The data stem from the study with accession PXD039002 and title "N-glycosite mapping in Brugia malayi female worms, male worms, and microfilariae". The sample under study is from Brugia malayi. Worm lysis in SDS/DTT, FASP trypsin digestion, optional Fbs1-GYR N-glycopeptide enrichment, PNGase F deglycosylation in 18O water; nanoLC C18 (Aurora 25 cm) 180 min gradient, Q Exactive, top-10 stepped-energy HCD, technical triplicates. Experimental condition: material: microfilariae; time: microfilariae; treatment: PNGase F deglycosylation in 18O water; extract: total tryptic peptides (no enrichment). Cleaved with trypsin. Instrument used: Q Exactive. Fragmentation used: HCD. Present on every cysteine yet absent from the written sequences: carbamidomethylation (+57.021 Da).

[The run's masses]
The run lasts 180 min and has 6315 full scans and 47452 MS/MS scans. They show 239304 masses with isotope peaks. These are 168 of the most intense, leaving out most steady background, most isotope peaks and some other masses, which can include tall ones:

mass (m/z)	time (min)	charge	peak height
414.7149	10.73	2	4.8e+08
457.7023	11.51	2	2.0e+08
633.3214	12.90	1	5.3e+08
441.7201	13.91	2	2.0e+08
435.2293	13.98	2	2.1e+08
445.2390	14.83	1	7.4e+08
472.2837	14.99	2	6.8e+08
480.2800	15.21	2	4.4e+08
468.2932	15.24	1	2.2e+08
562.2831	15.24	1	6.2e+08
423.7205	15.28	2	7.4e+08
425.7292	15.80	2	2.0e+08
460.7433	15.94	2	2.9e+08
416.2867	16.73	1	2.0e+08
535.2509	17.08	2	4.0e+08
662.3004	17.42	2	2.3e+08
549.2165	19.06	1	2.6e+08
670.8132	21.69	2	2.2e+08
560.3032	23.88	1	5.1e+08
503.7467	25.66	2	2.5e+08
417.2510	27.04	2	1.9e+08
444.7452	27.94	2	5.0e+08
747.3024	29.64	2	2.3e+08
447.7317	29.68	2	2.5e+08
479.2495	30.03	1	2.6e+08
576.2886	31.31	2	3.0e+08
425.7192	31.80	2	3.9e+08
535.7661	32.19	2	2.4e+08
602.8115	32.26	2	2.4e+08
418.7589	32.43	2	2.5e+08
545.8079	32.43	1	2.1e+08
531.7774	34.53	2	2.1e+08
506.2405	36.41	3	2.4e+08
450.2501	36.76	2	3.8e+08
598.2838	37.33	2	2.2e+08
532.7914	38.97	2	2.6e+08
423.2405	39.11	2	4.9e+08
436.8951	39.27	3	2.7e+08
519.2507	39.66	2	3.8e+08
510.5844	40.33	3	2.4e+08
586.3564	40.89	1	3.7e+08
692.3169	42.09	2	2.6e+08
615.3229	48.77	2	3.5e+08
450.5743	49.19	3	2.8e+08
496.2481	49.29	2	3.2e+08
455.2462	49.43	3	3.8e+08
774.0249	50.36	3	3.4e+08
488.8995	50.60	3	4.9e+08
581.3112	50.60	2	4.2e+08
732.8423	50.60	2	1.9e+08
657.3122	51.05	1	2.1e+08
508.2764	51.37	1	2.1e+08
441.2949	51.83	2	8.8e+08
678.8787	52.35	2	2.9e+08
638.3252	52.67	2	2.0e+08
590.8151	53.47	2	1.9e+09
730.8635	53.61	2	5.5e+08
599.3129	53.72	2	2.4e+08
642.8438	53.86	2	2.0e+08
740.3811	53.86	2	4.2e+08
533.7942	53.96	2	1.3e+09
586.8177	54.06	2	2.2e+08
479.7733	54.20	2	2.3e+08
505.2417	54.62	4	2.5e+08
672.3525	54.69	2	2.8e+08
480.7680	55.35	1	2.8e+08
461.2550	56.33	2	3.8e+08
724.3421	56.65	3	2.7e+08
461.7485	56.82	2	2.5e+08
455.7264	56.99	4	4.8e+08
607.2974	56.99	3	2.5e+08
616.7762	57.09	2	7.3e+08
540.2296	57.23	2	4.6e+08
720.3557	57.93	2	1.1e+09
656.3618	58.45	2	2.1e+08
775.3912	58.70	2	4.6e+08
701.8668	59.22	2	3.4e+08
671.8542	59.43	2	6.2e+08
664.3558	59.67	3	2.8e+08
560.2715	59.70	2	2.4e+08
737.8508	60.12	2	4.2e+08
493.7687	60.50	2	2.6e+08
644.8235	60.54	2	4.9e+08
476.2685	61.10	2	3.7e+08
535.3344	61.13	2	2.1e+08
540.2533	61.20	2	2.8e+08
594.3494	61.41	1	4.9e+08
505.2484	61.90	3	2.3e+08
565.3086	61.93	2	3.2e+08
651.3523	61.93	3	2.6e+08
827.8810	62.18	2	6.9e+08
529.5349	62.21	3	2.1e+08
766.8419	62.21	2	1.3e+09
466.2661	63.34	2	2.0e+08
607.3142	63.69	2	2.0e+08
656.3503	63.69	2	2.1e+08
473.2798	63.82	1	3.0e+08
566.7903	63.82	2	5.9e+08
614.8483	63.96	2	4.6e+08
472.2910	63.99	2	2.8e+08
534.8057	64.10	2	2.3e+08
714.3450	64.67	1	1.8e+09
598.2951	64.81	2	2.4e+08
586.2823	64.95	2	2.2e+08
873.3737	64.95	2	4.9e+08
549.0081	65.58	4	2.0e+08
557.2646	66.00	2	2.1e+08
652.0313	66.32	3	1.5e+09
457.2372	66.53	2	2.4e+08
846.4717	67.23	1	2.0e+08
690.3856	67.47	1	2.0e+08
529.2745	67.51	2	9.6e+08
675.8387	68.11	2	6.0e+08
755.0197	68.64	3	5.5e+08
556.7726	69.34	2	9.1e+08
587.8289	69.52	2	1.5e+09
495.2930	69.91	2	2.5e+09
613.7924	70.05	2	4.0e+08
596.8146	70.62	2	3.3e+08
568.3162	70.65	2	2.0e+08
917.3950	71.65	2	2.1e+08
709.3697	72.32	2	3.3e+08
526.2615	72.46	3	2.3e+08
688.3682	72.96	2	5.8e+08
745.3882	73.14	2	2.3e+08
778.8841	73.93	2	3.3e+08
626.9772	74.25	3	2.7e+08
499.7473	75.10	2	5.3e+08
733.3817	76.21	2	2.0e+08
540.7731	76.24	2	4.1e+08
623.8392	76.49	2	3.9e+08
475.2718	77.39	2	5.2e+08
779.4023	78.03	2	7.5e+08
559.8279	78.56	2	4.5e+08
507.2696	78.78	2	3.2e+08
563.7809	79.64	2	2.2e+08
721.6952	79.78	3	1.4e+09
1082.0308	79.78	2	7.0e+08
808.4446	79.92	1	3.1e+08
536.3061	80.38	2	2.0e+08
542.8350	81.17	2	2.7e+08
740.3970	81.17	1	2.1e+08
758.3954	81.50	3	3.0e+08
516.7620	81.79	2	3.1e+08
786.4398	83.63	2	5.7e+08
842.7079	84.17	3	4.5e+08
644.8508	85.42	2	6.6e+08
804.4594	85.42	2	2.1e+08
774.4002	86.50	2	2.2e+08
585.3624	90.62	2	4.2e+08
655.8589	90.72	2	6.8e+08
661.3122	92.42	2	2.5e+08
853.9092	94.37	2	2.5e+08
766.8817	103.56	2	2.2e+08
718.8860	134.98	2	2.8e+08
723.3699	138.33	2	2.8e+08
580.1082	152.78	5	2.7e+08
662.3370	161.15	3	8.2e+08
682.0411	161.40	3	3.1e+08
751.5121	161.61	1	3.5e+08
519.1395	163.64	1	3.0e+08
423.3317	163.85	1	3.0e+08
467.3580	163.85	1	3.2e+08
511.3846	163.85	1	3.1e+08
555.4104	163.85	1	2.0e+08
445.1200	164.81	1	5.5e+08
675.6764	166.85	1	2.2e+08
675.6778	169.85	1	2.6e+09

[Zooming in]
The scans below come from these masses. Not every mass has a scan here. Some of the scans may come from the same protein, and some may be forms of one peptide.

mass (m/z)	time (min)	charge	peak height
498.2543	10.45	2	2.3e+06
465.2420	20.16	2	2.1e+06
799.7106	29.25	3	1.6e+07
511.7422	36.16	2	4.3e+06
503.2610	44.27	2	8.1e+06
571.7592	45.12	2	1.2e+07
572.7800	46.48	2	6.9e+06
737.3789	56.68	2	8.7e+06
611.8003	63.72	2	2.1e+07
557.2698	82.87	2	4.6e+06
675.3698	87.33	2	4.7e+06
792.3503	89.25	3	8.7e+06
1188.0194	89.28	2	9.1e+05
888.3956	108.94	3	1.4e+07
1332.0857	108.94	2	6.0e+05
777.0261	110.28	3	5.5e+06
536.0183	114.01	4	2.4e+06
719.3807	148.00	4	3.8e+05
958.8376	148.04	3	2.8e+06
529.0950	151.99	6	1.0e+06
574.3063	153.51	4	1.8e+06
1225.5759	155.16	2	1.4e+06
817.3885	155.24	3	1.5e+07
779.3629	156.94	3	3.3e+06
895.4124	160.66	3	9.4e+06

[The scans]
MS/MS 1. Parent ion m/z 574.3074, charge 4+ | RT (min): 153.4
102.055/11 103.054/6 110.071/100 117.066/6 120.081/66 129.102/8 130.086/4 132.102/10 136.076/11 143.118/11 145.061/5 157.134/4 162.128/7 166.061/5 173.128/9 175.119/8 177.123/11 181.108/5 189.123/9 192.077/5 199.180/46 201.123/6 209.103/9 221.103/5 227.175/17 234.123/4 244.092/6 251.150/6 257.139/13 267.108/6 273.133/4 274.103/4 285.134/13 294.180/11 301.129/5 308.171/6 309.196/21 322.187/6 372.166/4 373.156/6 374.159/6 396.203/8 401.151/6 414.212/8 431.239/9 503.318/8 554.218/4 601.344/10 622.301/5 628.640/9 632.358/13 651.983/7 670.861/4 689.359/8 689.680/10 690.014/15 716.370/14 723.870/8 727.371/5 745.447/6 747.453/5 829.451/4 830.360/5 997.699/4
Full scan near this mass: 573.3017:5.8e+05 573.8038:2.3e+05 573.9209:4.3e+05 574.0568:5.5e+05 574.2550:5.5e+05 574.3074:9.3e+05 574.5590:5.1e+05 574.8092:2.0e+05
Best hit: LIIAHYLHETADSLDGIHFK picked at isotope +1
Match confidence: 90%
Runners-up: nothing close
Fragment ions: [(102.055, "imm. E"), (110.071, "imm. H"), (120.081, "imm. F"), (129.102, "y_1-H2O"), (130.086, "y_1-NH3"), (136.076, "imm. Y"), (173.128, "int. SL-CO"), (181.108, "int. AH-CO"), (199.180, "a_2"), (201.123, "int. SL"), (209.103, "int. AH"), (227.175, "b_2"), (251.150, "int. LH"), (257.139, "int. HF-CO"), (267.108, "int. HE"), (273.133, "int. HY-CO"), (274.103, "int. ADS"), (285.134, "int. HF"), (294.180, "y_2"), (301.129, "int. HY"), (308.171, "int. GIH"), (322.187, "int. IAH"), (372.166, "int. AHY"), (414.212, "y_3-NH3"), (431.239, "y_3"), (601.344, "y_5"), (651.983, "y_17+++"), (689.359, "b_12++"), (689.680, "y_18+++"), (690.014, "y_18+++ 13C"), (716.370, "y_6"), (723.870, "b_13-H2O++"), (727.371, "y_19+++"), (829.451, "y_7")]

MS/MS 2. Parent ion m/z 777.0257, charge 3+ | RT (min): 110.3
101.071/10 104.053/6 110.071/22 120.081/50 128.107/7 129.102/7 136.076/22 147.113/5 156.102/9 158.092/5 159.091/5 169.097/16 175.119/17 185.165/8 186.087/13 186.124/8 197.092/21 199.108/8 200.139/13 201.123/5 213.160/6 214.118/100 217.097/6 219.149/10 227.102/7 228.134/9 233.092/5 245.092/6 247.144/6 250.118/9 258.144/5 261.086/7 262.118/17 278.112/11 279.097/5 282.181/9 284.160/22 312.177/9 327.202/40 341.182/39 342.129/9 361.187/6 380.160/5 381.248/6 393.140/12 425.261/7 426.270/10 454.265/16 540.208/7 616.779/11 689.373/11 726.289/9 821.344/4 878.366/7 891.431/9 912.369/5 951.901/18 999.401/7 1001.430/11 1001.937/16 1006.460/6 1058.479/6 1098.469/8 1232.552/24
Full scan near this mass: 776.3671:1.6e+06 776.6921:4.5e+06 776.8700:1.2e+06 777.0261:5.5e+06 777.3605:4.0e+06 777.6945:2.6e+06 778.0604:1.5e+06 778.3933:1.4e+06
Best hit: no confident match
Some peaks fit a peptide that may have been co-isolated: VNIVFNYDMPEDSDTYLHR, charge 3, m/z 776.69; its peaks: y_1 175.119, b_2 214.118, y_2 312.177, b_3 327.202, y_3 425.261, b_4 426.270, y_5 689.373, y_7 891.431, y_8 1006.460, y_10 1232.552

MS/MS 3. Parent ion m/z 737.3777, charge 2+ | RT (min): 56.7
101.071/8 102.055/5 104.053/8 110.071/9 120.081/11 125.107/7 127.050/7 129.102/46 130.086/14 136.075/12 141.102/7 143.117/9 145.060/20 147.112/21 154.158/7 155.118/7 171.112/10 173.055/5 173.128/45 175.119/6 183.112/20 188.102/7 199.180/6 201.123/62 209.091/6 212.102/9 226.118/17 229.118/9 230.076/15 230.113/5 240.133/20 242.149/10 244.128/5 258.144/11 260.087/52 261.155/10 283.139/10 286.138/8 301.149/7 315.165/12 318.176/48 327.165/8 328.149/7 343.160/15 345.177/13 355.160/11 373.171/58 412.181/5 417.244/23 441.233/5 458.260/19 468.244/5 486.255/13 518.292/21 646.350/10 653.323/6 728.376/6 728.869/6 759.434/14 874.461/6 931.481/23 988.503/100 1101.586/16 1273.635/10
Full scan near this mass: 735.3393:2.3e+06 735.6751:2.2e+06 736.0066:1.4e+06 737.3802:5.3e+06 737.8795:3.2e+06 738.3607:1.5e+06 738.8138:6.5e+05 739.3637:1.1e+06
Best hit: LSGDIGGDLQTVGNK
Match confidence: 99%
Runners-up: nothing close
Fragment ions: [(101.071, "imm. Q"), (127.050, "int. SG-H2O"), (129.102, "y_1-H2O"), (130.086, "y_1-NH3"), (143.117, "int. IG-CO"), (145.060, "int. SG"), (147.112, "y_1"), (171.112, "int. IG"), (173.055, "int. GD"), (173.128, "a_2"), (183.112, "b_2-H2O"), (201.123, "b_2"), (212.102, "int. QT-H2O"), (229.118, "int. DI"), (230.076, "int. GGD"), (230.113, "int. QT"), (240.133, "b_3-H2O"), (242.149, "int. LQ"), (244.128, "y_2-NH3"), (258.144, "b_3"), (260.087, "int. SGD"), (261.155, "y_2"), (286.138, "int. GDI"), (301.149, "y_3-NH3"), (318.176, "y_3"), (343.160, "int. GDIG"), (345.177, "a_4"), (355.160, "b_4-H2O"), (373.171, "b_4"), (417.244, "y_4"), (458.260, "a_5"), (468.244, "b_5-H2O"), (486.255, "b_5"), (518.292, "y_5"), (646.350, "y_6"), (728.376, "parent-H2O++"), (728.869, "parent-NH3++"), (759.434, "y_7"), (874.461, "y_8"), (931.481, "y_9"), (988.503, "y_10"), (1101.586, "y_11"), (1273.635, "y_13")]

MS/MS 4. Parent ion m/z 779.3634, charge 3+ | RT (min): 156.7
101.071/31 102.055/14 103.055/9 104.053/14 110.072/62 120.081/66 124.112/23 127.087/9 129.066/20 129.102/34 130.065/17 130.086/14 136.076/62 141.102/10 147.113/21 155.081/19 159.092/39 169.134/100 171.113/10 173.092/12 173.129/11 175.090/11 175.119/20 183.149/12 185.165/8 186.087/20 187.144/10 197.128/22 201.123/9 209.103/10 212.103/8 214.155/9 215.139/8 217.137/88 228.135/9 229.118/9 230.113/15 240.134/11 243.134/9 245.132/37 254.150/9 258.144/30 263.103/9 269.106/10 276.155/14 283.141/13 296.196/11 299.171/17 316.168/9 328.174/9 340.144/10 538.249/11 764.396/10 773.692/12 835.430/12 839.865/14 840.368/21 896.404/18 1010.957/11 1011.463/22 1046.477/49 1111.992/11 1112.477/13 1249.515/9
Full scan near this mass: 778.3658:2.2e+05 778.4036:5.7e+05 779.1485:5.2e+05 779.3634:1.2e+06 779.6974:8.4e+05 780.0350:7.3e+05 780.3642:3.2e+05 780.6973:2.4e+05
Best hit: IMATQIGQIMHAMEQDFDEK
Match confidence: 99%
Runners-up: nothing close
Fragment ions: [(101.071, "imm. Q"), (102.055, "imm. E"), (104.053, "imm. M"), (110.072, "imm. H"), (120.081, "imm. F"), (129.102, "y_1-H2O"), (130.086, "y_1-NH3"), (147.113, "y_1"), (217.137, "a_2"), (245.132, "b_2"), (258.144, "y_2-H2O"), (276.155, "y_2"), (299.171, "int. QIG"), (316.168, "b_3"), (340.144, "int. MHA"), (538.249, "y_4"), (773.692, "parent-NH3+++"), (839.865, "y_14++"), (840.368, "y_14++ 13C"), (896.404, "y_15++"), (1010.957, "y_17++"), (1011.463, "y_17++ 13C"), (1046.477, "y_18++"), (1111.992, "y_19++"), (1249.515, "y_10")]

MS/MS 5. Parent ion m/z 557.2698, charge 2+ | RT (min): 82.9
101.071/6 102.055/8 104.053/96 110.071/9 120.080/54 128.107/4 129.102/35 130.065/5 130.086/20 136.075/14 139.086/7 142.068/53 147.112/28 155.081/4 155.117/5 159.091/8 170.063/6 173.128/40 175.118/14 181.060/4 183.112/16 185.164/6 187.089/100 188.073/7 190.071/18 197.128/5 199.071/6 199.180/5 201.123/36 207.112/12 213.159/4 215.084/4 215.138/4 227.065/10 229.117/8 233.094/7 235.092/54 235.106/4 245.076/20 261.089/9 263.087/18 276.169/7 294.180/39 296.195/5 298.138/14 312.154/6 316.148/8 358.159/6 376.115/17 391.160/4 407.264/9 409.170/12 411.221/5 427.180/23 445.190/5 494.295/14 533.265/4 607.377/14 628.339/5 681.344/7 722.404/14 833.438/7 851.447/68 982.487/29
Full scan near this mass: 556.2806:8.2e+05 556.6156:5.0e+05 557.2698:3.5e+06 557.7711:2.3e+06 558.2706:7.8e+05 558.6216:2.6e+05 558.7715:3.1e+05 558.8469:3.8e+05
Best hit: MMEDLSIFK
Match confidence: 99%
Runners-up: nothing close
Fragment ions: [(102.055, "imm. E"), (104.053, "imm. M"), (120.080, "imm. F"), (129.102, "y_1-H2O"), (130.086, "y_1-NH3"), (147.112, "y_1"), (173.128, "int. LS-CO"), (183.112, "int. LS-H2O"), (201.123, "int. LS"), (229.117, "int. DL"), (233.094, "int. ME-CO"), (235.092, "a_2"), (245.076, "b_2-H2O"), (261.089, "int. ME"), (263.087, "b_2"), (276.169, "y_2-H2O"), (294.180, "y_2"), (298.138, "int. DLS-H2O"), (316.148, "int. DLS"), (358.159, "int. EDL"), (376.115, "int. MED"), (407.264, "y_3"), (445.190, "int. EDLS"), (494.295, "y_4"), (607.377, "y_5"), (722.404, "y_6"), (833.438, "y_7-H2O"), (851.447, "y_7"), (982.487, "y_8")]

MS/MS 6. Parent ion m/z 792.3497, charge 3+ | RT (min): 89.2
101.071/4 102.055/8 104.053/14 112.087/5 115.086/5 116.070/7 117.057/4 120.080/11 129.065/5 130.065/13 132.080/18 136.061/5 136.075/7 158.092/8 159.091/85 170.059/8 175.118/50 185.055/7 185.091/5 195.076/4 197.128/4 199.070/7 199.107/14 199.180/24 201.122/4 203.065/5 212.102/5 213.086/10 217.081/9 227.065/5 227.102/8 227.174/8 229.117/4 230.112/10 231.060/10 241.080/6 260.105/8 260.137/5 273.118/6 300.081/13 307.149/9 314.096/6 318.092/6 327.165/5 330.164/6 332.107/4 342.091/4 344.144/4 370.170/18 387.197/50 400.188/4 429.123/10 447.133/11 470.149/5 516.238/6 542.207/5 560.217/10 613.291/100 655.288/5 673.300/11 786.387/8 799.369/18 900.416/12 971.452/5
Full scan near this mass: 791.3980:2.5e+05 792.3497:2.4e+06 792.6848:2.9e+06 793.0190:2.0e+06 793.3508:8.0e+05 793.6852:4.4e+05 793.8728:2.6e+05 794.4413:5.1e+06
Best hit: IIDDSEIMQEDDATWPEPDR
Match confidence: 99%
Runners-up: nothing close
Fragment ions: [(101.071, "imm. Q"), (102.055, "imm. E"), (104.053, "imm. M"), (112.087, "imm. R-NH3"), (158.092, "y_1-NH3"), (159.091, "imm. W"), (175.118, "y_1"), (185.055, "int. DS-H2O"), (185.091, "int. PD-CO"), (199.070, "int. SE-H2O"), (199.107, "int. PE-CO"), (199.180, "a_2"), (201.122, "int. ID-CO"), (203.065, "int. DS"), (213.086, "int. PD"), (217.081, "int. SE"), (227.102, "int. PE"), (227.174, "b_2"), (229.117, "int. ID"), (231.060, "int. DD"), (260.105, "int. MQ"), (273.118, "y_2-NH3"), (300.081, "int. DDS-H2O"), (307.149, "y_5++"), (314.096, "int. DSE-H2O"), (318.092, "int. DDS"), (330.164, "int. SEI"), (332.107, "int. DSE"), (344.144, "int. IDD"), (370.170, "y_3-NH3"), (387.197, "y_3"), (400.188, "y_6++"), (447.133, "int. DDSE"), (516.238, "y_4"), (613.291, "y_5"), (655.288, "b_6-H2O"), (673.300, "b_6"), (786.387, "b_7"), (799.369, "y_6"), (900.416, "y_7"), (971.452, "y_8")]

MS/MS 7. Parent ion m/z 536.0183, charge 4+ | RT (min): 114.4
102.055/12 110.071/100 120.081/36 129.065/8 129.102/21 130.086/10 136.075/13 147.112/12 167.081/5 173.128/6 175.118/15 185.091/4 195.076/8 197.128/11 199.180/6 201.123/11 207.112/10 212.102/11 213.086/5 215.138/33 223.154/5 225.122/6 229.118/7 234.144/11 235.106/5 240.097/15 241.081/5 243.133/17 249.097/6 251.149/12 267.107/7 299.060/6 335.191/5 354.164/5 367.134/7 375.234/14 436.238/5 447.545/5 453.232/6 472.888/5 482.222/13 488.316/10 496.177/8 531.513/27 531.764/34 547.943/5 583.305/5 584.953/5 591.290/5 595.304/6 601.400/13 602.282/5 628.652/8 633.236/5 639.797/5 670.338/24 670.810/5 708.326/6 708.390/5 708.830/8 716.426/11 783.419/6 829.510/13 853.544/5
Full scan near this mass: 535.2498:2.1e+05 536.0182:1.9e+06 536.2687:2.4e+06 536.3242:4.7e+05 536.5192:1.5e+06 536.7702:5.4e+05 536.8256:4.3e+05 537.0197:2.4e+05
Best hit: QELEILHNDEHISFTTSK
Match confidence: 99%
Runners-up: nothing close
Fragment ions: [(102.055, "imm. E"), (110.071, "imm. H"), (120.081, "imm. F"), (129.102, "y_1-H2O"), (130.086, "y_1-NH3"), (147.112, "y_1"), (173.128, "int. IS-CO"), (201.123, "int. IS"), (207.112, "int. SF-CO"), (223.154, "int. LH-CO"), (234.144, "y_2"), (235.106, "int. SF"), (240.097, "b_2-H2O"), (241.081, "b_2-NH3"), (249.097, "int. EH-H2O"), (251.149, "int. LH"), (267.107, "int. EH"), (335.191, "y_3"), (354.164, "b_3-NH3"), (367.134, "int. HND"), (436.238, "y_4"), (482.222, "b_4-H2O"), (496.177, "int. HNDE"), (531.513, "parent-H2O++++"), (531.764, "parent-H2O++++ 13C"), (547.943, "y_14+++"), (583.305, "y_5"), (595.304, "b_5-H2O"), (602.282, "b_10-H2O++"), (628.652, "y_16+++"), (639.797, "y_11++"), (670.338, "y_6"), (670.810, "b_11-H2O++"), (708.326, "y_12++"), (708.390, "b_6-H2O"), (708.830, "y_12++ 13C"), (783.419, "y_7")]
Another precursor seems to contribute: ELLDLISLR, charge 2, m/z 536.32; its peaks: y_1 175.118, b_2 243.133, y_3 375.234, y_4 488.316, y_5 601.400, y_6 716.426, y_7 829.510

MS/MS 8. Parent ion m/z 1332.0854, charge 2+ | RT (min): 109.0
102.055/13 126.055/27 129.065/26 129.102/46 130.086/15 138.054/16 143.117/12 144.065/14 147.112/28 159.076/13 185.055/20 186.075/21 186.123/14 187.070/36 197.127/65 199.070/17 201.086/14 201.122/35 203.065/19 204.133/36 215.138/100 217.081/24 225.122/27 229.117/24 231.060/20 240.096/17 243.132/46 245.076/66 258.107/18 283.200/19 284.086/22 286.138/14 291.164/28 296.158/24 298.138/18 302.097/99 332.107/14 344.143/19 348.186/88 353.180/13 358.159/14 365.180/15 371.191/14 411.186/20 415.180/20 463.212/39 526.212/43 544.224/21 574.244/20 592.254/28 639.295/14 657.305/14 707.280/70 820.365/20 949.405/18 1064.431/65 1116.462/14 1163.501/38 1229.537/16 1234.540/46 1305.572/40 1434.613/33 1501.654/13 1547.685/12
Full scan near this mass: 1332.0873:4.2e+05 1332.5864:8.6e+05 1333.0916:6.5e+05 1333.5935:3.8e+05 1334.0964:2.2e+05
Best hit: EIADDLSDEQLEAAVDEIDEDGSGK
Match confidence: 99%
Runners-up: nothing close
Fragment ions: [(102.055, "a_1"), (129.102, "y_1-H2O"), (130.086, "y_1-NH3"), (147.112, "y_1"), (159.076, "int. AD-CO"), (185.055, "int. SD-H2O"), (186.123, "y_2-H2O"), (187.070, "int. AD"), (201.086, "int. EA"), (201.122, "int. LS"), (203.065, "int. SD"), (204.133, "y_2"), (215.138, "a_2"), (217.081, "int. DE-CO"), (225.122, "b_2-H2O"), (229.117, "int. DL"), (231.060, "int. DD"), (240.096, "int. EQ-H2O"), (243.132, "b_2"), (245.076, "int. DE"), (258.107, "int. EQ"), (286.138, "int. AVD"), (291.164, "y_3"), (296.158, "b_3-H2O"), (302.097, "int. ADD"), (332.107, "int. SDE"), (344.143, "int. DDL"), (348.186, "y_4"), (353.180, "int. EQL-H2O"), (358.159, "int. DEI"), (371.191, "int. EQL"), (411.186, "b_4-H2O"), (415.180, "int. IADD"), (463.212, "y_5"), (526.212, "b_5-H2O"), (544.224, "b_5"), (574.244, "y_6-H2O"), (592.254, "y_6"), (639.295, "b_6-H2O"), (657.305, "b_6"), (707.280, "y_7"), (820.365, "y_8"), (949.405, "y_9"), (1064.431, "y_10"), (1116.462, "b_10"), (1163.501, "y_11"), (1229.537, "b_11"), (1234.540, "y_12"), (1305.572, "y_13"), (1434.613, "y_14"), (1547.685, "y_15")]

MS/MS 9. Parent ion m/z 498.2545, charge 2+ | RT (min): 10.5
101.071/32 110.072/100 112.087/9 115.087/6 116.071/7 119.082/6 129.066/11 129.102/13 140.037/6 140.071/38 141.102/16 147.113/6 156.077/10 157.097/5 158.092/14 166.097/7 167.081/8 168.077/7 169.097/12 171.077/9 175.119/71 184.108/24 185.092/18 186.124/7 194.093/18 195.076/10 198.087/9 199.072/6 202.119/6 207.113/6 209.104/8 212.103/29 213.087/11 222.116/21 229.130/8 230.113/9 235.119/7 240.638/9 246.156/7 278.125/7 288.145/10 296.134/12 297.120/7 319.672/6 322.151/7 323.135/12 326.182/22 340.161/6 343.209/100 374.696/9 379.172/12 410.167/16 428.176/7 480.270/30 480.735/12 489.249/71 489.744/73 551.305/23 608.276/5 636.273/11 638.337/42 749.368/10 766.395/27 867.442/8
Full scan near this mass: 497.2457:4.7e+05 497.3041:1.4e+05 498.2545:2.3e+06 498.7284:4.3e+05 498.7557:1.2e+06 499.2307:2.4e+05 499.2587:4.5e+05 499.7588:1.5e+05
Best hit: QTQSAHPAR
Match confidence: 99%
Runners-up: nothing close
Fragment ions: [(101.071, "a_1"), (110.072, "imm. H"), (112.087, "imm. R-NH3"), (141.102, "int. PA-CO"), (158.092, "y_1-NH3"), (169.097, "int. PA"), (175.119, "y_1"), (202.119, "a_2"), (209.104, "int. AH"), (212.103, "b_2-H2O"), (213.087, "b_2-NH3"), (229.130, "y_2-NH3"), (230.113, "b_2"), (235.119, "int. HP"), (240.638, "y_4++"), (246.156, "y_2"), (278.125, "int. SAH-H2O"), (296.134, "int. SAH"), (319.672, "y_6++"), (326.182, "y_3-NH3"), (340.161, "b_3-H2O"), (343.209, "y_3"), (374.696, "y_7-H2O++"), (428.176, "b_4-NH3"), (480.270, "y_4"), (489.249, "parent-H2O++"), (489.744, "parent-NH3++"), (551.305, "y_5"), (636.273, "b_6-NH3"), (638.337, "y_6"), (749.368, "y_7-NH3"), (766.395, "y_7"), (867.442, "y_8")]

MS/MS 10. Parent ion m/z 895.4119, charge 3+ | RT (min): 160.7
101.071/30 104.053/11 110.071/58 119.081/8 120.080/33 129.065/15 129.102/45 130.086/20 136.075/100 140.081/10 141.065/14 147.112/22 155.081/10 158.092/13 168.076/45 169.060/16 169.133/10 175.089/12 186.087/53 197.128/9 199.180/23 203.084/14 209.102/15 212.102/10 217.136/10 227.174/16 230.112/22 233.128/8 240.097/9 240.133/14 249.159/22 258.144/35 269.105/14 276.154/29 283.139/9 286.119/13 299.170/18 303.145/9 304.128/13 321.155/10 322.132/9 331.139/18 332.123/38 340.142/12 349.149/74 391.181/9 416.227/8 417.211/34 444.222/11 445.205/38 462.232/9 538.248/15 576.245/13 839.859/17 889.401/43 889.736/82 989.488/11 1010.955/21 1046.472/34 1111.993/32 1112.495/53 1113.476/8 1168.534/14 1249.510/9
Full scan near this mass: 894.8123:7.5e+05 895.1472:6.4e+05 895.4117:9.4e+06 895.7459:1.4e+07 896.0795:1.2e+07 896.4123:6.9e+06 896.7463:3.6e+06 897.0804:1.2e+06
Compared with scan 4, the neutral mass is about 348.15 Da heavier. Shared peaks include that scan's y_1, y_2, y_4, y_10, y_14++, y_17++, y_18++ and y_19++.
Best hit: QGYIMATQIGQIMHAMEQDFDEK
Match confidence: 99%
Runners-up: nothing close
Fragment ions: [(101.071, "a_1"), (104.053, "imm. M"), (110.071, "imm. H"), (120.080, "imm. F"), (129.102, "y_1-H2O"), (130.086, "y_1-NH3"), (136.075, "imm. Y"), (147.112, "y_1"), (158.092, "a_2"), (168.076, "b_2-H2O"), (169.060, "b_2-NH3"), (175.089, "int. MA-CO"), (186.087, "b_2"), (203.084, "int. MA"), (209.102, "int. HA"), (212.102, "int. TQ-H2O"), (230.112, "int. TQ"), (258.144, "y_2-H2O"), (269.105, "int. MH"), (276.154, "y_2"), (286.119, "int. MAT-H2O"), (299.170, "int. QIG"), (304.128, "int. MAT"), (321.155, "a_3"), (331.139, "b_3-H2O"), (332.123, "b_3-NH3"), (340.142, "int. MHA"), (349.149, "b_3"), (391.181, "y_3"), (444.222, "b_4-H2O"), (445.205, "b_4-NH3"), (462.232, "b_4"), (538.248, "y_4"), (576.245, "b_5-NH3"), (839.859, "y_14++"), (889.401, "parent-H2O+++"), (889.736, "parent-NH3+++"), (1010.955, "y_17++"), (1046.472, "y_18++"), (1111.993, "y_19++"), (1112.495, "y_19++ 13C"), (1168.534, "y_20++"), (1249.510, "y_10")]

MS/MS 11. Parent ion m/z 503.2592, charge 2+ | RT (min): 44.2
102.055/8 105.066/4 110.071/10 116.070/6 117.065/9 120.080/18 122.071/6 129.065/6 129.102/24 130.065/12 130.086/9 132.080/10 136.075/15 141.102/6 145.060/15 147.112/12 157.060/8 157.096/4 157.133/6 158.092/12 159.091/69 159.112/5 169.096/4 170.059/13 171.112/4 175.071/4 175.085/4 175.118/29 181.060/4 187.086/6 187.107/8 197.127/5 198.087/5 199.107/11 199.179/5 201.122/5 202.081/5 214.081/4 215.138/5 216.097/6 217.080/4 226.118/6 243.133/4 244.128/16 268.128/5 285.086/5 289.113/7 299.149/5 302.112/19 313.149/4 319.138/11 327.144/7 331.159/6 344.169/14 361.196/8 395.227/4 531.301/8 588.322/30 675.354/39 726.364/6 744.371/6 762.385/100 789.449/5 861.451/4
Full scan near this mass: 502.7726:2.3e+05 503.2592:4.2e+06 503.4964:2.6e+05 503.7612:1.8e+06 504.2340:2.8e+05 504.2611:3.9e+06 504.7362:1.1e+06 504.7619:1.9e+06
Best hit: SGVSSGGLWR
Match confidence: 99%
Runners-up: nothing close
Fragment ions: [(117.065, "a_2"), (129.102, "int. GV-CO"), (145.060, "b_2"), (157.060, "int. SS-H2O"), (157.096, "int. GV"), (158.092, "y_1-NH3"), (159.091, "imm. W"), (159.112, "int. VS-CO"), (169.096, "int. VS-H2O"), (171.112, "int. GL"), (175.071, "int. SS"), (175.118, "y_1"), (187.107, "int. VS"), (202.081, "int. SGG"), (226.118, "b_3-H2O"), (244.128, "b_3"), (289.113, "int. SSGG"), (313.149, "b_4-H2O"), (331.159, "b_4"), (344.169, "y_2-NH3"), (361.196, "y_2"), (531.301, "y_4"), (588.322, "y_5"), (675.354, "y_6"), (744.371, "y_7-H2O"), (762.385, "y_7"), (861.451, "y_8")]

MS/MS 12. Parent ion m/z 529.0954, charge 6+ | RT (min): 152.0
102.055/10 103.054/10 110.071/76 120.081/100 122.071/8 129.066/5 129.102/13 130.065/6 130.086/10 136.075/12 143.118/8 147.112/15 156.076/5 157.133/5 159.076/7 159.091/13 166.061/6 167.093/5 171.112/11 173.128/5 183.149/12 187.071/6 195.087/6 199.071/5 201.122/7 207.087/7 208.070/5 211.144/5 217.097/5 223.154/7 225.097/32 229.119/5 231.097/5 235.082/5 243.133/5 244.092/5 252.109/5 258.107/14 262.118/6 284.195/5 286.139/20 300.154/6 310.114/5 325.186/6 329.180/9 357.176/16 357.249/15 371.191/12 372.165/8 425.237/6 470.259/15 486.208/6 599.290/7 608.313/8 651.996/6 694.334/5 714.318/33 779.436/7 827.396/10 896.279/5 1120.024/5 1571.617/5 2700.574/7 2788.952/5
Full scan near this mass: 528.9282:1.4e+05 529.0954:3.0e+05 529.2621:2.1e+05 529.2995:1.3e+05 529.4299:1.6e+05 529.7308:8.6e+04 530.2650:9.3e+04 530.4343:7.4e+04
Best hit: SHFGGLDIFNEEGWNHIAEVHN(deam)GHLPLK picked at isotope +1
Match confidence: 85%
Runners-up: nothing close
Fragment ions: [(102.055, "imm. E"), (110.071, "imm. H"), (120.081, "imm. F"), (129.102, "y_1-H2O"), (130.086, "y_1-NH3"), (143.118, "int. GL-CO"), (147.112, "y_1"), (159.076, "int. EG-CO"), (159.091, "imm. W"), (167.093, "int. GH-CO"), (171.112, "int. GL"), (183.149, "int. LP-CO"), (187.071, "int. EG"), (195.087, "int. GH"), (201.122, "int. LD-CO"), (207.087, "b_2-H2O"), (211.144, "int. LP"), (225.097, "b_2"), (229.119, "int. LD"), (244.092, "int. NE"), (252.109, "int. NH"), (262.118, "int. FN"), (286.139, "int. GLD"), (300.154, "int. AEV"), (310.114, "int. HN(deam)G"), (357.249, "y_3"), (372.165, "b_3"), (486.208, "b_5"), (599.290, "b_6"), (608.313, "y_16+++"), (714.318, "b_7"), (779.436, "y_7"), (827.396, "b_8")]

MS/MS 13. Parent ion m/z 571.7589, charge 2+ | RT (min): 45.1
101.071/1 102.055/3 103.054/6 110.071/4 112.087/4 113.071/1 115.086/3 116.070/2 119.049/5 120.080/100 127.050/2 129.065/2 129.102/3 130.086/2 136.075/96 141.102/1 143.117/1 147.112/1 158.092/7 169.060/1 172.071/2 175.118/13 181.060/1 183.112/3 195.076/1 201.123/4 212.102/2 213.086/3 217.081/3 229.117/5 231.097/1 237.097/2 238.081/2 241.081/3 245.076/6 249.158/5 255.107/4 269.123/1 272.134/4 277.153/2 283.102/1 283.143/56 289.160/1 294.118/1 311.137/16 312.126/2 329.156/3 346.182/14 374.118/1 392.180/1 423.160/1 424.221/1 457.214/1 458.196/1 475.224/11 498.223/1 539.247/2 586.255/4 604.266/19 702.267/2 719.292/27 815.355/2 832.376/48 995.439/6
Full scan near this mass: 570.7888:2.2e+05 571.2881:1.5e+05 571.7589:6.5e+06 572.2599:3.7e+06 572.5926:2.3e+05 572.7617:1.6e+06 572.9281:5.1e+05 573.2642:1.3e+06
Best hit: FYLDEEGNR
Match confidence: 99%
Runners-up: nothing close
Fragment ions: [(102.055, "imm. E"), (112.087, "imm. R-NH3"), (120.080, "imm. F"), (136.075, "imm. Y"), (158.092, "y_1-NH3"), (172.071, "int. GN"), (175.118, "y_1"), (201.123, "int. LD-CO"), (217.081, "int. DE-CO"), (229.117, "int. LD"), (245.076, "int. DE"), (249.158, "int. YL-CO"), (272.134, "y_2-NH3"), (277.153, "int. YL"), (283.143, "a_2"), (289.160, "y_2"), (311.137, "b_2"), (329.156, "y_3-NH3"), (346.182, "y_3"), (374.118, "int. DEE"), (392.180, "int. YLD"), (424.221, "b_3"), (457.214, "y_4-H2O"), (458.196, "y_4-NH3"), (475.224, "y_4"), (498.223, "y_8++"), (539.247, "b_4"), (586.255, "y_5-H2O"), (604.266, "y_5"), (702.267, "y_6-NH3"), (719.292, "y_6"), (815.355, "y_7-NH3"), (832.376, "y_7"), (995.439, "y_8")]

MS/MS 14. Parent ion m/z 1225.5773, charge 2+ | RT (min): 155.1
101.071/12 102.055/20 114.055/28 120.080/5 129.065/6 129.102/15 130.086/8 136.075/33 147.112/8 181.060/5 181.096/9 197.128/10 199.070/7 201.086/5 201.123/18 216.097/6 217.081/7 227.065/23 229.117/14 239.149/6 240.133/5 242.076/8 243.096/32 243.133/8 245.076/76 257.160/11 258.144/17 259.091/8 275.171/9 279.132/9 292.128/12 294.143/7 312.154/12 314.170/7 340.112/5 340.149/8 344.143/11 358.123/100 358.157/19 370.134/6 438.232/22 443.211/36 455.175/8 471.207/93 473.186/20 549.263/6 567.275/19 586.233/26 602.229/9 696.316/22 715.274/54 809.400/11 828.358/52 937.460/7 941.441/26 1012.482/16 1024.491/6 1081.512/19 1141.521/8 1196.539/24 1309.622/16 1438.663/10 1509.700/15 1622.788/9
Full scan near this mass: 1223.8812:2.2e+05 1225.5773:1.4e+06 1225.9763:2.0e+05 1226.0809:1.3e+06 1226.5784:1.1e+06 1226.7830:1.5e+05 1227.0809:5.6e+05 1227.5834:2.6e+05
Best hit: (ac)-AEDIDEILAEIDGSQIEEYQK
Match confidence: 99%
Runners-up: nothing close
Fragment ions: [(101.071, "imm. Q"), (102.055, "imm. E"), (114.055, "b_1"), (129.102, "y_1-H2O"), (130.086, "y_1-NH3"), (136.075, "imm. Y"), (147.112, "y_1"), (201.086, "int. AE"), (201.123, "int. DI-CO"), (216.097, "int. SQ"), (217.081, "int. ED-CO"), (227.065, "int. ED-H2O"), (229.117, "int. DI"), (243.096, "b_2"), (243.133, "int. EI"), (245.076, "int. ED"), (257.160, "y_2-H2O"), (258.144, "y_2-NH3"), (259.091, "int. EE"), (275.171, "y_2"), (292.128, "int. YQ"), (314.170, "int. LAE"), (340.112, "b_3-H2O"), (340.149, "int. EDI-H2O"), (344.143, "int. DID"), (358.123, "b_3"), (358.157, "int. EDI"), (438.232, "y_3"), (443.211, "a_4"), (471.207, "b_4"), (473.186, "int. EDID"), (549.263, "y_4-H2O"), (567.275, "y_4"), (586.233, "b_5"), (696.316, "y_5"), (715.274, "b_6"), (809.400, "y_6"), (828.358, "b_7"), (937.460, "y_7"), (941.441, "b_8"), (1012.482, "b_9"), (1024.491, "y_8"), (1081.512, "y_9"), (1141.521, "b_10"), (1196.539, "y_10"), (1309.622, "y_11"), (1438.663, "y_12"), (1509.700, "y_13"), (1622.788, "y_14")]

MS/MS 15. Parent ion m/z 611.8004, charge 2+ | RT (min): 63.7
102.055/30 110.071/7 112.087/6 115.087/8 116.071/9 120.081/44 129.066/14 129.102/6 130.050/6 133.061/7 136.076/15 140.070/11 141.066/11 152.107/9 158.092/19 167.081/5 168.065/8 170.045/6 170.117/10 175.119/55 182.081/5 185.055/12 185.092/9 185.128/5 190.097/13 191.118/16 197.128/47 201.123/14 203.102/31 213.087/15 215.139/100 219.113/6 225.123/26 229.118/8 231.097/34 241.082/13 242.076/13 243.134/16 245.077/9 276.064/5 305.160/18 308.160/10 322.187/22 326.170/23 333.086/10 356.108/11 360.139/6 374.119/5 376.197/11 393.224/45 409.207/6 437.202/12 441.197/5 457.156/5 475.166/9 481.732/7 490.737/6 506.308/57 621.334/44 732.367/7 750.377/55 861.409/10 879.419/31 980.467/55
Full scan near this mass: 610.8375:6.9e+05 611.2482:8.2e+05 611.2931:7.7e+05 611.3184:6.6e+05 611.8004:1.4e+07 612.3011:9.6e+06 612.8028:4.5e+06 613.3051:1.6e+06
Best hit: ELTEEDIAFR
Match confidence: 99%
Runners-up: nothing close
Fragment ions: [(102.055, "a_1"), (112.087, "imm. R-NH3"), (120.081, "imm. F"), (158.092, "y_1-NH3"), (175.119, "y_1"), (185.128, "int. IA"), (191.118, "int. AF-CO"), (201.123, "int. DI-CO"), (203.102, "int. TE-CO"), (213.087, "int. TE-H2O"), (215.139, "a_2"), (219.113, "int. AF"), (225.123, "b_2-H2O"), (229.118, "int. DI"), (231.097, "int. TE"), (243.134, "b_2"), (245.077, "int. ED"), (305.160, "y_2-NH3"), (322.187, "y_2"), (326.170, "b_3-H2O"), (356.108, "int. EED-H2O"), (360.139, "int. TEE"), (374.119, "int. EED"), (376.197, "y_3-NH3"), (393.224, "y_3"), (475.166, "int. TEED"), (481.732, "y_8-H2O++"), (490.737, "y_8++"), (506.308, "y_4"), (621.334, "y_5"), (732.367, "y_6-H2O"), (750.377, "y_6"), (861.409, "y_7-H2O"), (879.419, "y_7"), (980.467, "y_8")]

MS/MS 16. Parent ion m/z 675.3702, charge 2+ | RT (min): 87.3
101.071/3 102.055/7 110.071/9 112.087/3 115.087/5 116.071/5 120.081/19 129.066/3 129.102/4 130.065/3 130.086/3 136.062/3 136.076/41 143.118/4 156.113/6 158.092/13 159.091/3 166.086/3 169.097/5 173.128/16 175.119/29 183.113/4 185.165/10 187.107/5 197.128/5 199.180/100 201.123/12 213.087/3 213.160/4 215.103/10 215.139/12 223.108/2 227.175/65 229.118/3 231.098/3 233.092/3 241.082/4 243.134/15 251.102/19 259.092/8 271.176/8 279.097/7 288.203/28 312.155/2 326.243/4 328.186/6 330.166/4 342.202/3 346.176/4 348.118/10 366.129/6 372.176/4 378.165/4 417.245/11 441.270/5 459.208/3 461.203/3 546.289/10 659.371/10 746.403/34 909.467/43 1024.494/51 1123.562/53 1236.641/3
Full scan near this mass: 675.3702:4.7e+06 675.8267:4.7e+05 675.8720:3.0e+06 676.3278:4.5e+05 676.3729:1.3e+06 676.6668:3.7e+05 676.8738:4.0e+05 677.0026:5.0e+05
Best hit: LLVDYSLEEIR
Match confidence: 99%
Runners-up: nothing close
Fragment ions: [(102.055, "imm. E"), (112.087, "imm. R-NH3"), (136.076, "imm. Y"), (158.092, "y_1-NH3"), (173.128, "int. SL-CO"), (175.119, "y_1"), (183.113, "int. SL-H2O"), (185.165, "int. LV-CO"), (187.107, "int. VD-CO"), (199.180, "a_2"), (201.123, "int. SL"), (213.160, "int. LV"), (215.103, "int. VD"), (215.139, "int. LE-CO"), (223.108, "int. YS-CO"), (227.175, "b_2"), (231.098, "int. EE-CO"), (233.092, "int. YS-H2O"), (241.082, "int. EE-H2O"), (243.134, "int. LE"), (251.102, "int. YS"), (259.092, "int. EE"), (271.176, "y_2-NH3"), (279.097, "int. DY"), (288.203, "y_2"), (312.155, "int. SLE-H2O"), (326.243, "b_3"), (328.186, "int. LVD"), (330.166, "int. SLE"), (348.118, "int. DYS-H2O"), (366.129, "int. DYS"), (372.176, "int. LEE"), (378.165, "int. VDY"), (417.245, "y_3"), (441.270, "b_4"), (459.208, "int. SLEE"), (546.289, "y_4"), (659.371, "y_5"), (746.403, "y_6"), (909.467, "y_7"), (1024.494, "y_8"), (1123.562, "y_9"), (1236.641, "y_10")]

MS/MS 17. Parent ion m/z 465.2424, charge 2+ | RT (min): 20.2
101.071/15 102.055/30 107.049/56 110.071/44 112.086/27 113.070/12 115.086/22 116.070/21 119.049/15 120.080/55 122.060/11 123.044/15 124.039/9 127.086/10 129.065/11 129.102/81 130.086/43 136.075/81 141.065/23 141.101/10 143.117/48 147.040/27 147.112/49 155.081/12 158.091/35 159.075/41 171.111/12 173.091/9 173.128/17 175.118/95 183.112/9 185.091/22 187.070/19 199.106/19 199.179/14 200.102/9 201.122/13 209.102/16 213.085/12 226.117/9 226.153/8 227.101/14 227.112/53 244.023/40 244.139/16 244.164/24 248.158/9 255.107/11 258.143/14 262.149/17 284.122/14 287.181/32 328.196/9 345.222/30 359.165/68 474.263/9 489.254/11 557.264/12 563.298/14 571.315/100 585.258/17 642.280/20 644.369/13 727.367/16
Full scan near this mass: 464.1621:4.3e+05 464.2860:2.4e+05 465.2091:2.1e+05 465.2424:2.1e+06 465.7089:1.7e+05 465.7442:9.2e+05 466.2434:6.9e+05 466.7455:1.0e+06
Best hit: SRDPEGLR
Match confidence: 99%
Runners-up: nothing close
Fragment ions: [(102.055, "imm. E"), (112.086, "imm. R-NH3"), (158.091, "y_1-NH3"), (175.118, "y_1"), (227.112, "b_2-NH3"), (244.139, "b_2"), (284.122, "int. PEG"), (328.196, "y_3-NH3"), (345.222, "y_3"), (359.165, "b_3"), (474.263, "y_4"), (557.264, "a_5"), (571.315, "y_5"), (585.258, "b_5"), (642.280, "b_6")]

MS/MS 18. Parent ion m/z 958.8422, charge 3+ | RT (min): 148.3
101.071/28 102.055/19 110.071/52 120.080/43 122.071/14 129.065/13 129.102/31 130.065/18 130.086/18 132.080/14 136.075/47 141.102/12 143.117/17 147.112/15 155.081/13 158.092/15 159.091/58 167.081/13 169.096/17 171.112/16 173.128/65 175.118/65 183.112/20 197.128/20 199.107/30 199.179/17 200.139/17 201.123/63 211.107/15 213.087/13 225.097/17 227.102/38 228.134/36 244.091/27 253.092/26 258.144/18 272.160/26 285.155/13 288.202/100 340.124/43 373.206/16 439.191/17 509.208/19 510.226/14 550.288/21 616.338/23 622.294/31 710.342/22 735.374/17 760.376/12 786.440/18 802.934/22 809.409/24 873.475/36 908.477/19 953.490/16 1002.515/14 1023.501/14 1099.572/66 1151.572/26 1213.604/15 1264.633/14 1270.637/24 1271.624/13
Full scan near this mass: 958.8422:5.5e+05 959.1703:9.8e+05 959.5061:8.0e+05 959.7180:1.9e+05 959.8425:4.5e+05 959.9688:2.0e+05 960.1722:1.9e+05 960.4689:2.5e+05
Best hit: TVAVSHDVVDQILNLGNPESGIVNDLR
Match confidence: 90%
Runners-up: nothing close
Fragment ions: [(101.071, "imm. Q"), (102.055, "imm. E"), (110.071, "imm. H"), (143.117, "int. VA-CO"), (158.092, "y_1-NH3"), (171.112, "int. VA"), (173.128, "a_2"), (175.118, "y_1"), (183.112, "b_2-H2O"), (199.107, "int. PE-CO"), (200.139, "int. LN-CO"), (201.123, "b_2"), (225.097, "int. SH"), (227.102, "int. PE"), (228.134, "int. LN"), (244.091, "int. DQ"), (253.092, "int. HD"), (258.144, "int. AVS"), (272.160, "b_3"), (285.155, "int. NLG"), (288.202, "y_2"), (340.124, "int. SHD"), (439.191, "int. VSHD"), (550.288, "y_10++"), (616.338, "y_5"), (710.342, "b_7"), (786.440, "y_7"), (802.934, "b_15++"), (809.409, "b_8"), (873.475, "y_8"), (908.477, "b_9"), (1002.515, "y_9"), (1023.501, "b_10"), (1099.572, "y_10"), (1151.572, "b_11"), (1213.604, "y_11"), (1264.633, "b_12"), (1270.637, "y_12")]

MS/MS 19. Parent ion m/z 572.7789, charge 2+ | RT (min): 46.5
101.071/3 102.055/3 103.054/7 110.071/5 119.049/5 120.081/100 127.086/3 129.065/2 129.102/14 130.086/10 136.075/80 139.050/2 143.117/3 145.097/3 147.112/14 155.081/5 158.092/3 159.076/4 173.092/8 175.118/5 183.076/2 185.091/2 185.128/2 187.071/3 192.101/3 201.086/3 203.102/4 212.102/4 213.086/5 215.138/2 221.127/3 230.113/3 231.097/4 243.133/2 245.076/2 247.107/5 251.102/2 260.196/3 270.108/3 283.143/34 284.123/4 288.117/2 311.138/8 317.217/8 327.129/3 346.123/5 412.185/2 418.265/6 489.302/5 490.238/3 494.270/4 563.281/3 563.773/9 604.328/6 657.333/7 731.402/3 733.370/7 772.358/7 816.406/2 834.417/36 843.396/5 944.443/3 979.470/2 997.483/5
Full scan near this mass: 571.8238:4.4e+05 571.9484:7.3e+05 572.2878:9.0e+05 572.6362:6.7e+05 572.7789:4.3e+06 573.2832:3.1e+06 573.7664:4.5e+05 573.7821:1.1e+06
Best hit: FYTEDATGLK
Match confidence: 99%
Runners-up: nothing close
Fragment ions: [(102.055, "imm. E"), (120.081, "imm. F"), (129.102, "y_1-H2O"), (130.086, "y_1-NH3"), (136.075, "imm. Y"), (145.097, "int. AT-CO"), (147.112, "y_1"), (155.081, "int. AT-H2O"), (159.076, "int. TG"), (173.092, "int. AT"), (187.071, "int. DA"), (203.102, "int. TE-CO"), (212.102, "int. ATG-H2O"), (213.086, "int. TE-H2O"), (230.113, "int. ATG"), (231.097, "int. TE"), (245.076, "int. ED"), (260.196, "y_2"), (270.108, "int. DAT-H2O"), (283.143, "a_2"), (288.117, "int. DAT"), (311.138, "b_2"), (317.217, "y_3"), (346.123, "int. TED"), (412.185, "b_3"), (418.265, "y_4"), (489.302, "y_5"), (490.238, "y_9-H2O++"), (563.773, "parent-H2O++"), (604.328, "y_6"), (733.370, "y_7"), (816.406, "y_8-H2O"), (834.417, "y_8"), (979.470, "y_9-H2O"), (997.483, "y_9")]

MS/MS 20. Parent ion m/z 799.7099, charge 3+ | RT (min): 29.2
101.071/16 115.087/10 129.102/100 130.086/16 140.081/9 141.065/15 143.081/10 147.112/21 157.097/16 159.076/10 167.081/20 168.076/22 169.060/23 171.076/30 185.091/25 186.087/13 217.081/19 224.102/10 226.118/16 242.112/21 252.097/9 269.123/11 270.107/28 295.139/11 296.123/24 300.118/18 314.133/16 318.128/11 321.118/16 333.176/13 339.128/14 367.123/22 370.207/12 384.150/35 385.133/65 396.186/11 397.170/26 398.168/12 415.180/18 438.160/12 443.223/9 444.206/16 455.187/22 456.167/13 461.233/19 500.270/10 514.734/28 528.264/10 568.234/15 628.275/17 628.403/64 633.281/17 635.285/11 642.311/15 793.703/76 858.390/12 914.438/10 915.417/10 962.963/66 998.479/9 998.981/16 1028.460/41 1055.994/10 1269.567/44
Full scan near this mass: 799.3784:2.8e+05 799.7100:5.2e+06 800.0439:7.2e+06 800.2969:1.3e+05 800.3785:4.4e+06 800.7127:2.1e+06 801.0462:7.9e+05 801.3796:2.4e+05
Best hit: QGTDAPSETLKP(ox)GAP(ox)GPQGDQGEK
Match confidence: 70%
Runners-up: nothing close
Fragment ions: [(101.071, "a_1"), (129.102, "y_1-H2O"), (130.086, "y_1-NH3"), (141.065, "int. GT-H2O"), (143.081, "int. P(ox)G-CO"), (147.112, "y_1"), (157.097, "int. PS-CO"), (159.076, "int. GT"), (167.081, "int. PS-H2O"), (168.076, "b_2-H2O"), (169.060, "b_2-NH3"), (171.076, "int. P(ox)G"), (185.091, "int. PS"), (186.087, "b_2"), (217.081, "int. TD"), (226.118, "int. PQ"), (242.112, "int. P(ox)GA"), (269.123, "b_3-H2O"), (270.107, "b_3-NH3"), (296.123, "int. PSE-H2O"), (300.118, "int. SET-H2O"), (314.133, "int. PSE"), (318.128, "int. SET"), (333.176, "y_3"), (370.207, "int. KP(ox)GA"), (384.150, "b_4-H2O"), (385.133, "b_4-NH3"), (396.186, "int. P(ox)GPQ"), (398.168, "int. PQGD"), (415.180, "int. PSET"), (443.223, "y_4-H2O"), (444.206, "y_4-NH3"), (455.187, "b_5-H2O"), (456.167, "b_5-NH3"), (461.233, "y_4"), (514.734, "y_10++"), (528.264, "int. PSETL"), (568.234, "int. P(ox)GPQGD"), (633.281, "y_6"), (635.285, "y_13++"), (793.703, "parent-H2O+++"), (858.390, "y_8"), (914.438, "y_18++"), (915.417, "y_9"), (962.963, "y_19++"), (998.479, "y_20++"), (998.981, "y_20++ 13C"), (1028.460, "y_10"), (1055.994, "y_21++"), (1269.567, "y_13")]

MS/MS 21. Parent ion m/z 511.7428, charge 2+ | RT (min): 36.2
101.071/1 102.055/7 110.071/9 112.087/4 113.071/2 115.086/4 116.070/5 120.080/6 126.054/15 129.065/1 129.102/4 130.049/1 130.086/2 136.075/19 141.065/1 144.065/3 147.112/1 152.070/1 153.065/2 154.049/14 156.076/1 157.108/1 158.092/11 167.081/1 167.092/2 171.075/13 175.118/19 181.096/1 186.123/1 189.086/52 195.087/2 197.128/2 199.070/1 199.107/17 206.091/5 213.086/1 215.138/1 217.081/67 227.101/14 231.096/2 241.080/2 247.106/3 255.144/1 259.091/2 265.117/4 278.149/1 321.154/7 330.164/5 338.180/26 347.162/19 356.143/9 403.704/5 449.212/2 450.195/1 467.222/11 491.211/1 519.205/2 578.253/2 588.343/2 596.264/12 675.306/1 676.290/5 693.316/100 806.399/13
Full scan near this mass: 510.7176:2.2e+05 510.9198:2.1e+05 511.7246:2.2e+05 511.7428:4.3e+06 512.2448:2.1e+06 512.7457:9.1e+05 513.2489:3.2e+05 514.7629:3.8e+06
Best hit: SEIPEEYR
Match confidence: 99%
Runners-up: nothing close
Fragment ions: [(102.055, "imm. E"), (112.087, "imm. R-NH3"), (136.075, "imm. Y"), (157.108, "y_1-H2O"), (158.092, "y_1-NH3"), (175.118, "y_1"), (189.086, "a_2"), (199.070, "b_2-H2O"), (199.107, "int. PE-CO"), (217.081, "b_2"), (227.101, "int. PE"), (231.096, "int. EE-CO"), (241.080, "int. EE-H2O"), (259.091, "int. EE"), (321.154, "y_2-NH3"), (330.164, "b_3"), (338.180, "y_2"), (347.162, "y_5++"), (356.143, "int. PEE"), (403.704, "y_6++"), (449.212, "y_3-H2O"), (450.195, "y_3-NH3"), (467.222, "y_3"), (519.205, "int. PEEY"), (578.253, "y_4-H2O"), (596.264, "y_4"), (675.306, "y_5-H2O"), (676.290, "y_5-NH3"), (693.316, "y_5"), (806.399, "y_6")]

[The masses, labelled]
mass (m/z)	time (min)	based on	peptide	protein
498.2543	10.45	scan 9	QTQSAHPAR	bma-nola-3
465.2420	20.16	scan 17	SRDPEGLR	Bma-mag-1
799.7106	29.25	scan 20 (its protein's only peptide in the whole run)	QGTDAPSETLKP(ox)GAP(ox)GPQGDQGEK (uncertain)	bma-col-110.1, if the peptide is right (rests on one peptide)
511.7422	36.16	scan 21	SEIPEEYR	Bma-chch-3
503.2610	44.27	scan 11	SGVSSGGLWR	Protein transport protein Sec61 subunit beta (A0A1P6BMZ2)
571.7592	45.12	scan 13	FYLDEEGNR	bma-nola-3
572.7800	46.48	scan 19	FYTEDATGLK	Protein transport protein Sec61 subunit beta (A0A1P6BMZ2)
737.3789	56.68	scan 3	LSGDIGGDLQTVGNK	CAP protein (A8NGC6)
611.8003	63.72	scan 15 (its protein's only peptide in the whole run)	ELTEEDIAFR	Translation machinery-associated protein 7 homolog (A0A0J9XQJ8) (rests on one peptide)
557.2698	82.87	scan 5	MMEDLSIFK	CAP protein (A8NGC6)
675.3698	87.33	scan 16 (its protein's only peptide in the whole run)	LLVDYSLEEIR	bma-nprt-1 (rests on one peptide)
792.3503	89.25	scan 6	IIDDSEIMQEDDATWPEPDR	Bma-mag-1
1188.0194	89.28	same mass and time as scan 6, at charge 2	IIDDSEIMQEDDATWPEPDR	Bma-mag-1
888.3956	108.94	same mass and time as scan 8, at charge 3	EIADDLSDEQLEAAVDEIDEDGSGK	Bma-pat-10
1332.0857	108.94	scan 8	EIADDLSDEQLEAAVDEIDEDGSGK	Bma-pat-10
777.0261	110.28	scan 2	unlabelled	-
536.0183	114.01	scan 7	QELEILHNDEHISFTTSK	Bma-mag-1
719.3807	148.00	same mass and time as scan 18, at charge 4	TVAVSHDVVDQILNLGNPESGIVNDLR	Bma-chch-3
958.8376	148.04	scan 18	TVAVSHDVVDQILNLGNPESGIVNDLR	Bma-chch-3
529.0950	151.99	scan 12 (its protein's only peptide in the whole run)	SHFGGLDIFNEEGWNHIAEVHN(deam)GHLPLK picked at isotope +1	bma-nprt-1 (rests on one peptide)
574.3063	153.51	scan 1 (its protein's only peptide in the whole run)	LIIAHYLHETADSLDGIHFK picked at isotope +1	bma-nprt-1 (rests on one peptide)
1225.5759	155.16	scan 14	(ac)-AEDIDEILAEIDGSQIEEYQK	Bma-pat-10
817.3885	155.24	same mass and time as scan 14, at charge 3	(ac)-AEDIDEILAEIDGSQIEEYQK	Bma-pat-10
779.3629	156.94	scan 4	IMATQIGQIMHAMEQDFDEK	Bma-pat-10
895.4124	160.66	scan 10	QGYIMATQIGQIMHAMEQDFDEK	Bma-pat-10

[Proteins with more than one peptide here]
- Scans 1, 12 and 16: 3 peptides of Nicotinamide phosphoribosyltransferase (bma-nprt-1, A0A0J9XYZ8). These scans cover residues 79-106, 161-180 and 449-459 of its 498 residues.
- Scans 3 and 5: 2 peptides of CAP protein (Bm1_01905, A8NGC6). These scans cover residues 665-679 and 715-723 of its 1081 residues.
- Scans 4, 8, 10 and 14: 4 peptides of BMA-PAT-10, isoform c (Bma-pat-10, A0A1I9G673). These scans cover residues 20-40, 50-72 and 140-164 of its 179 residues.
- Scans 6, 7 and 17: 3 peptides of BMA-MAG-1 (Bma-mag-1, A0A0K0JID9). These scans cover residues 67-86, 90-107 and 117-124 of its 150 residues.
- Scans 9 and 13: 2 peptides of Nucleolar protein 10 (bma-nola-3, A0A0K0J072). These scans cover residues 5-13 and 26-34 of its 64 residues.
- Scans 11 and 19: 2 peptides of Protein transport protein Sec61 subunit beta (Bm14070, A0A1P6BMZ2). These scans cover residues 38-57 of its 88 residues.
- Scans 18 and 21: 2 peptides of MICOS complex subunit MIC19 (Bma-chch-3, A0A4E9FJ63). These scans cover residues 25-59 of its 172 residues.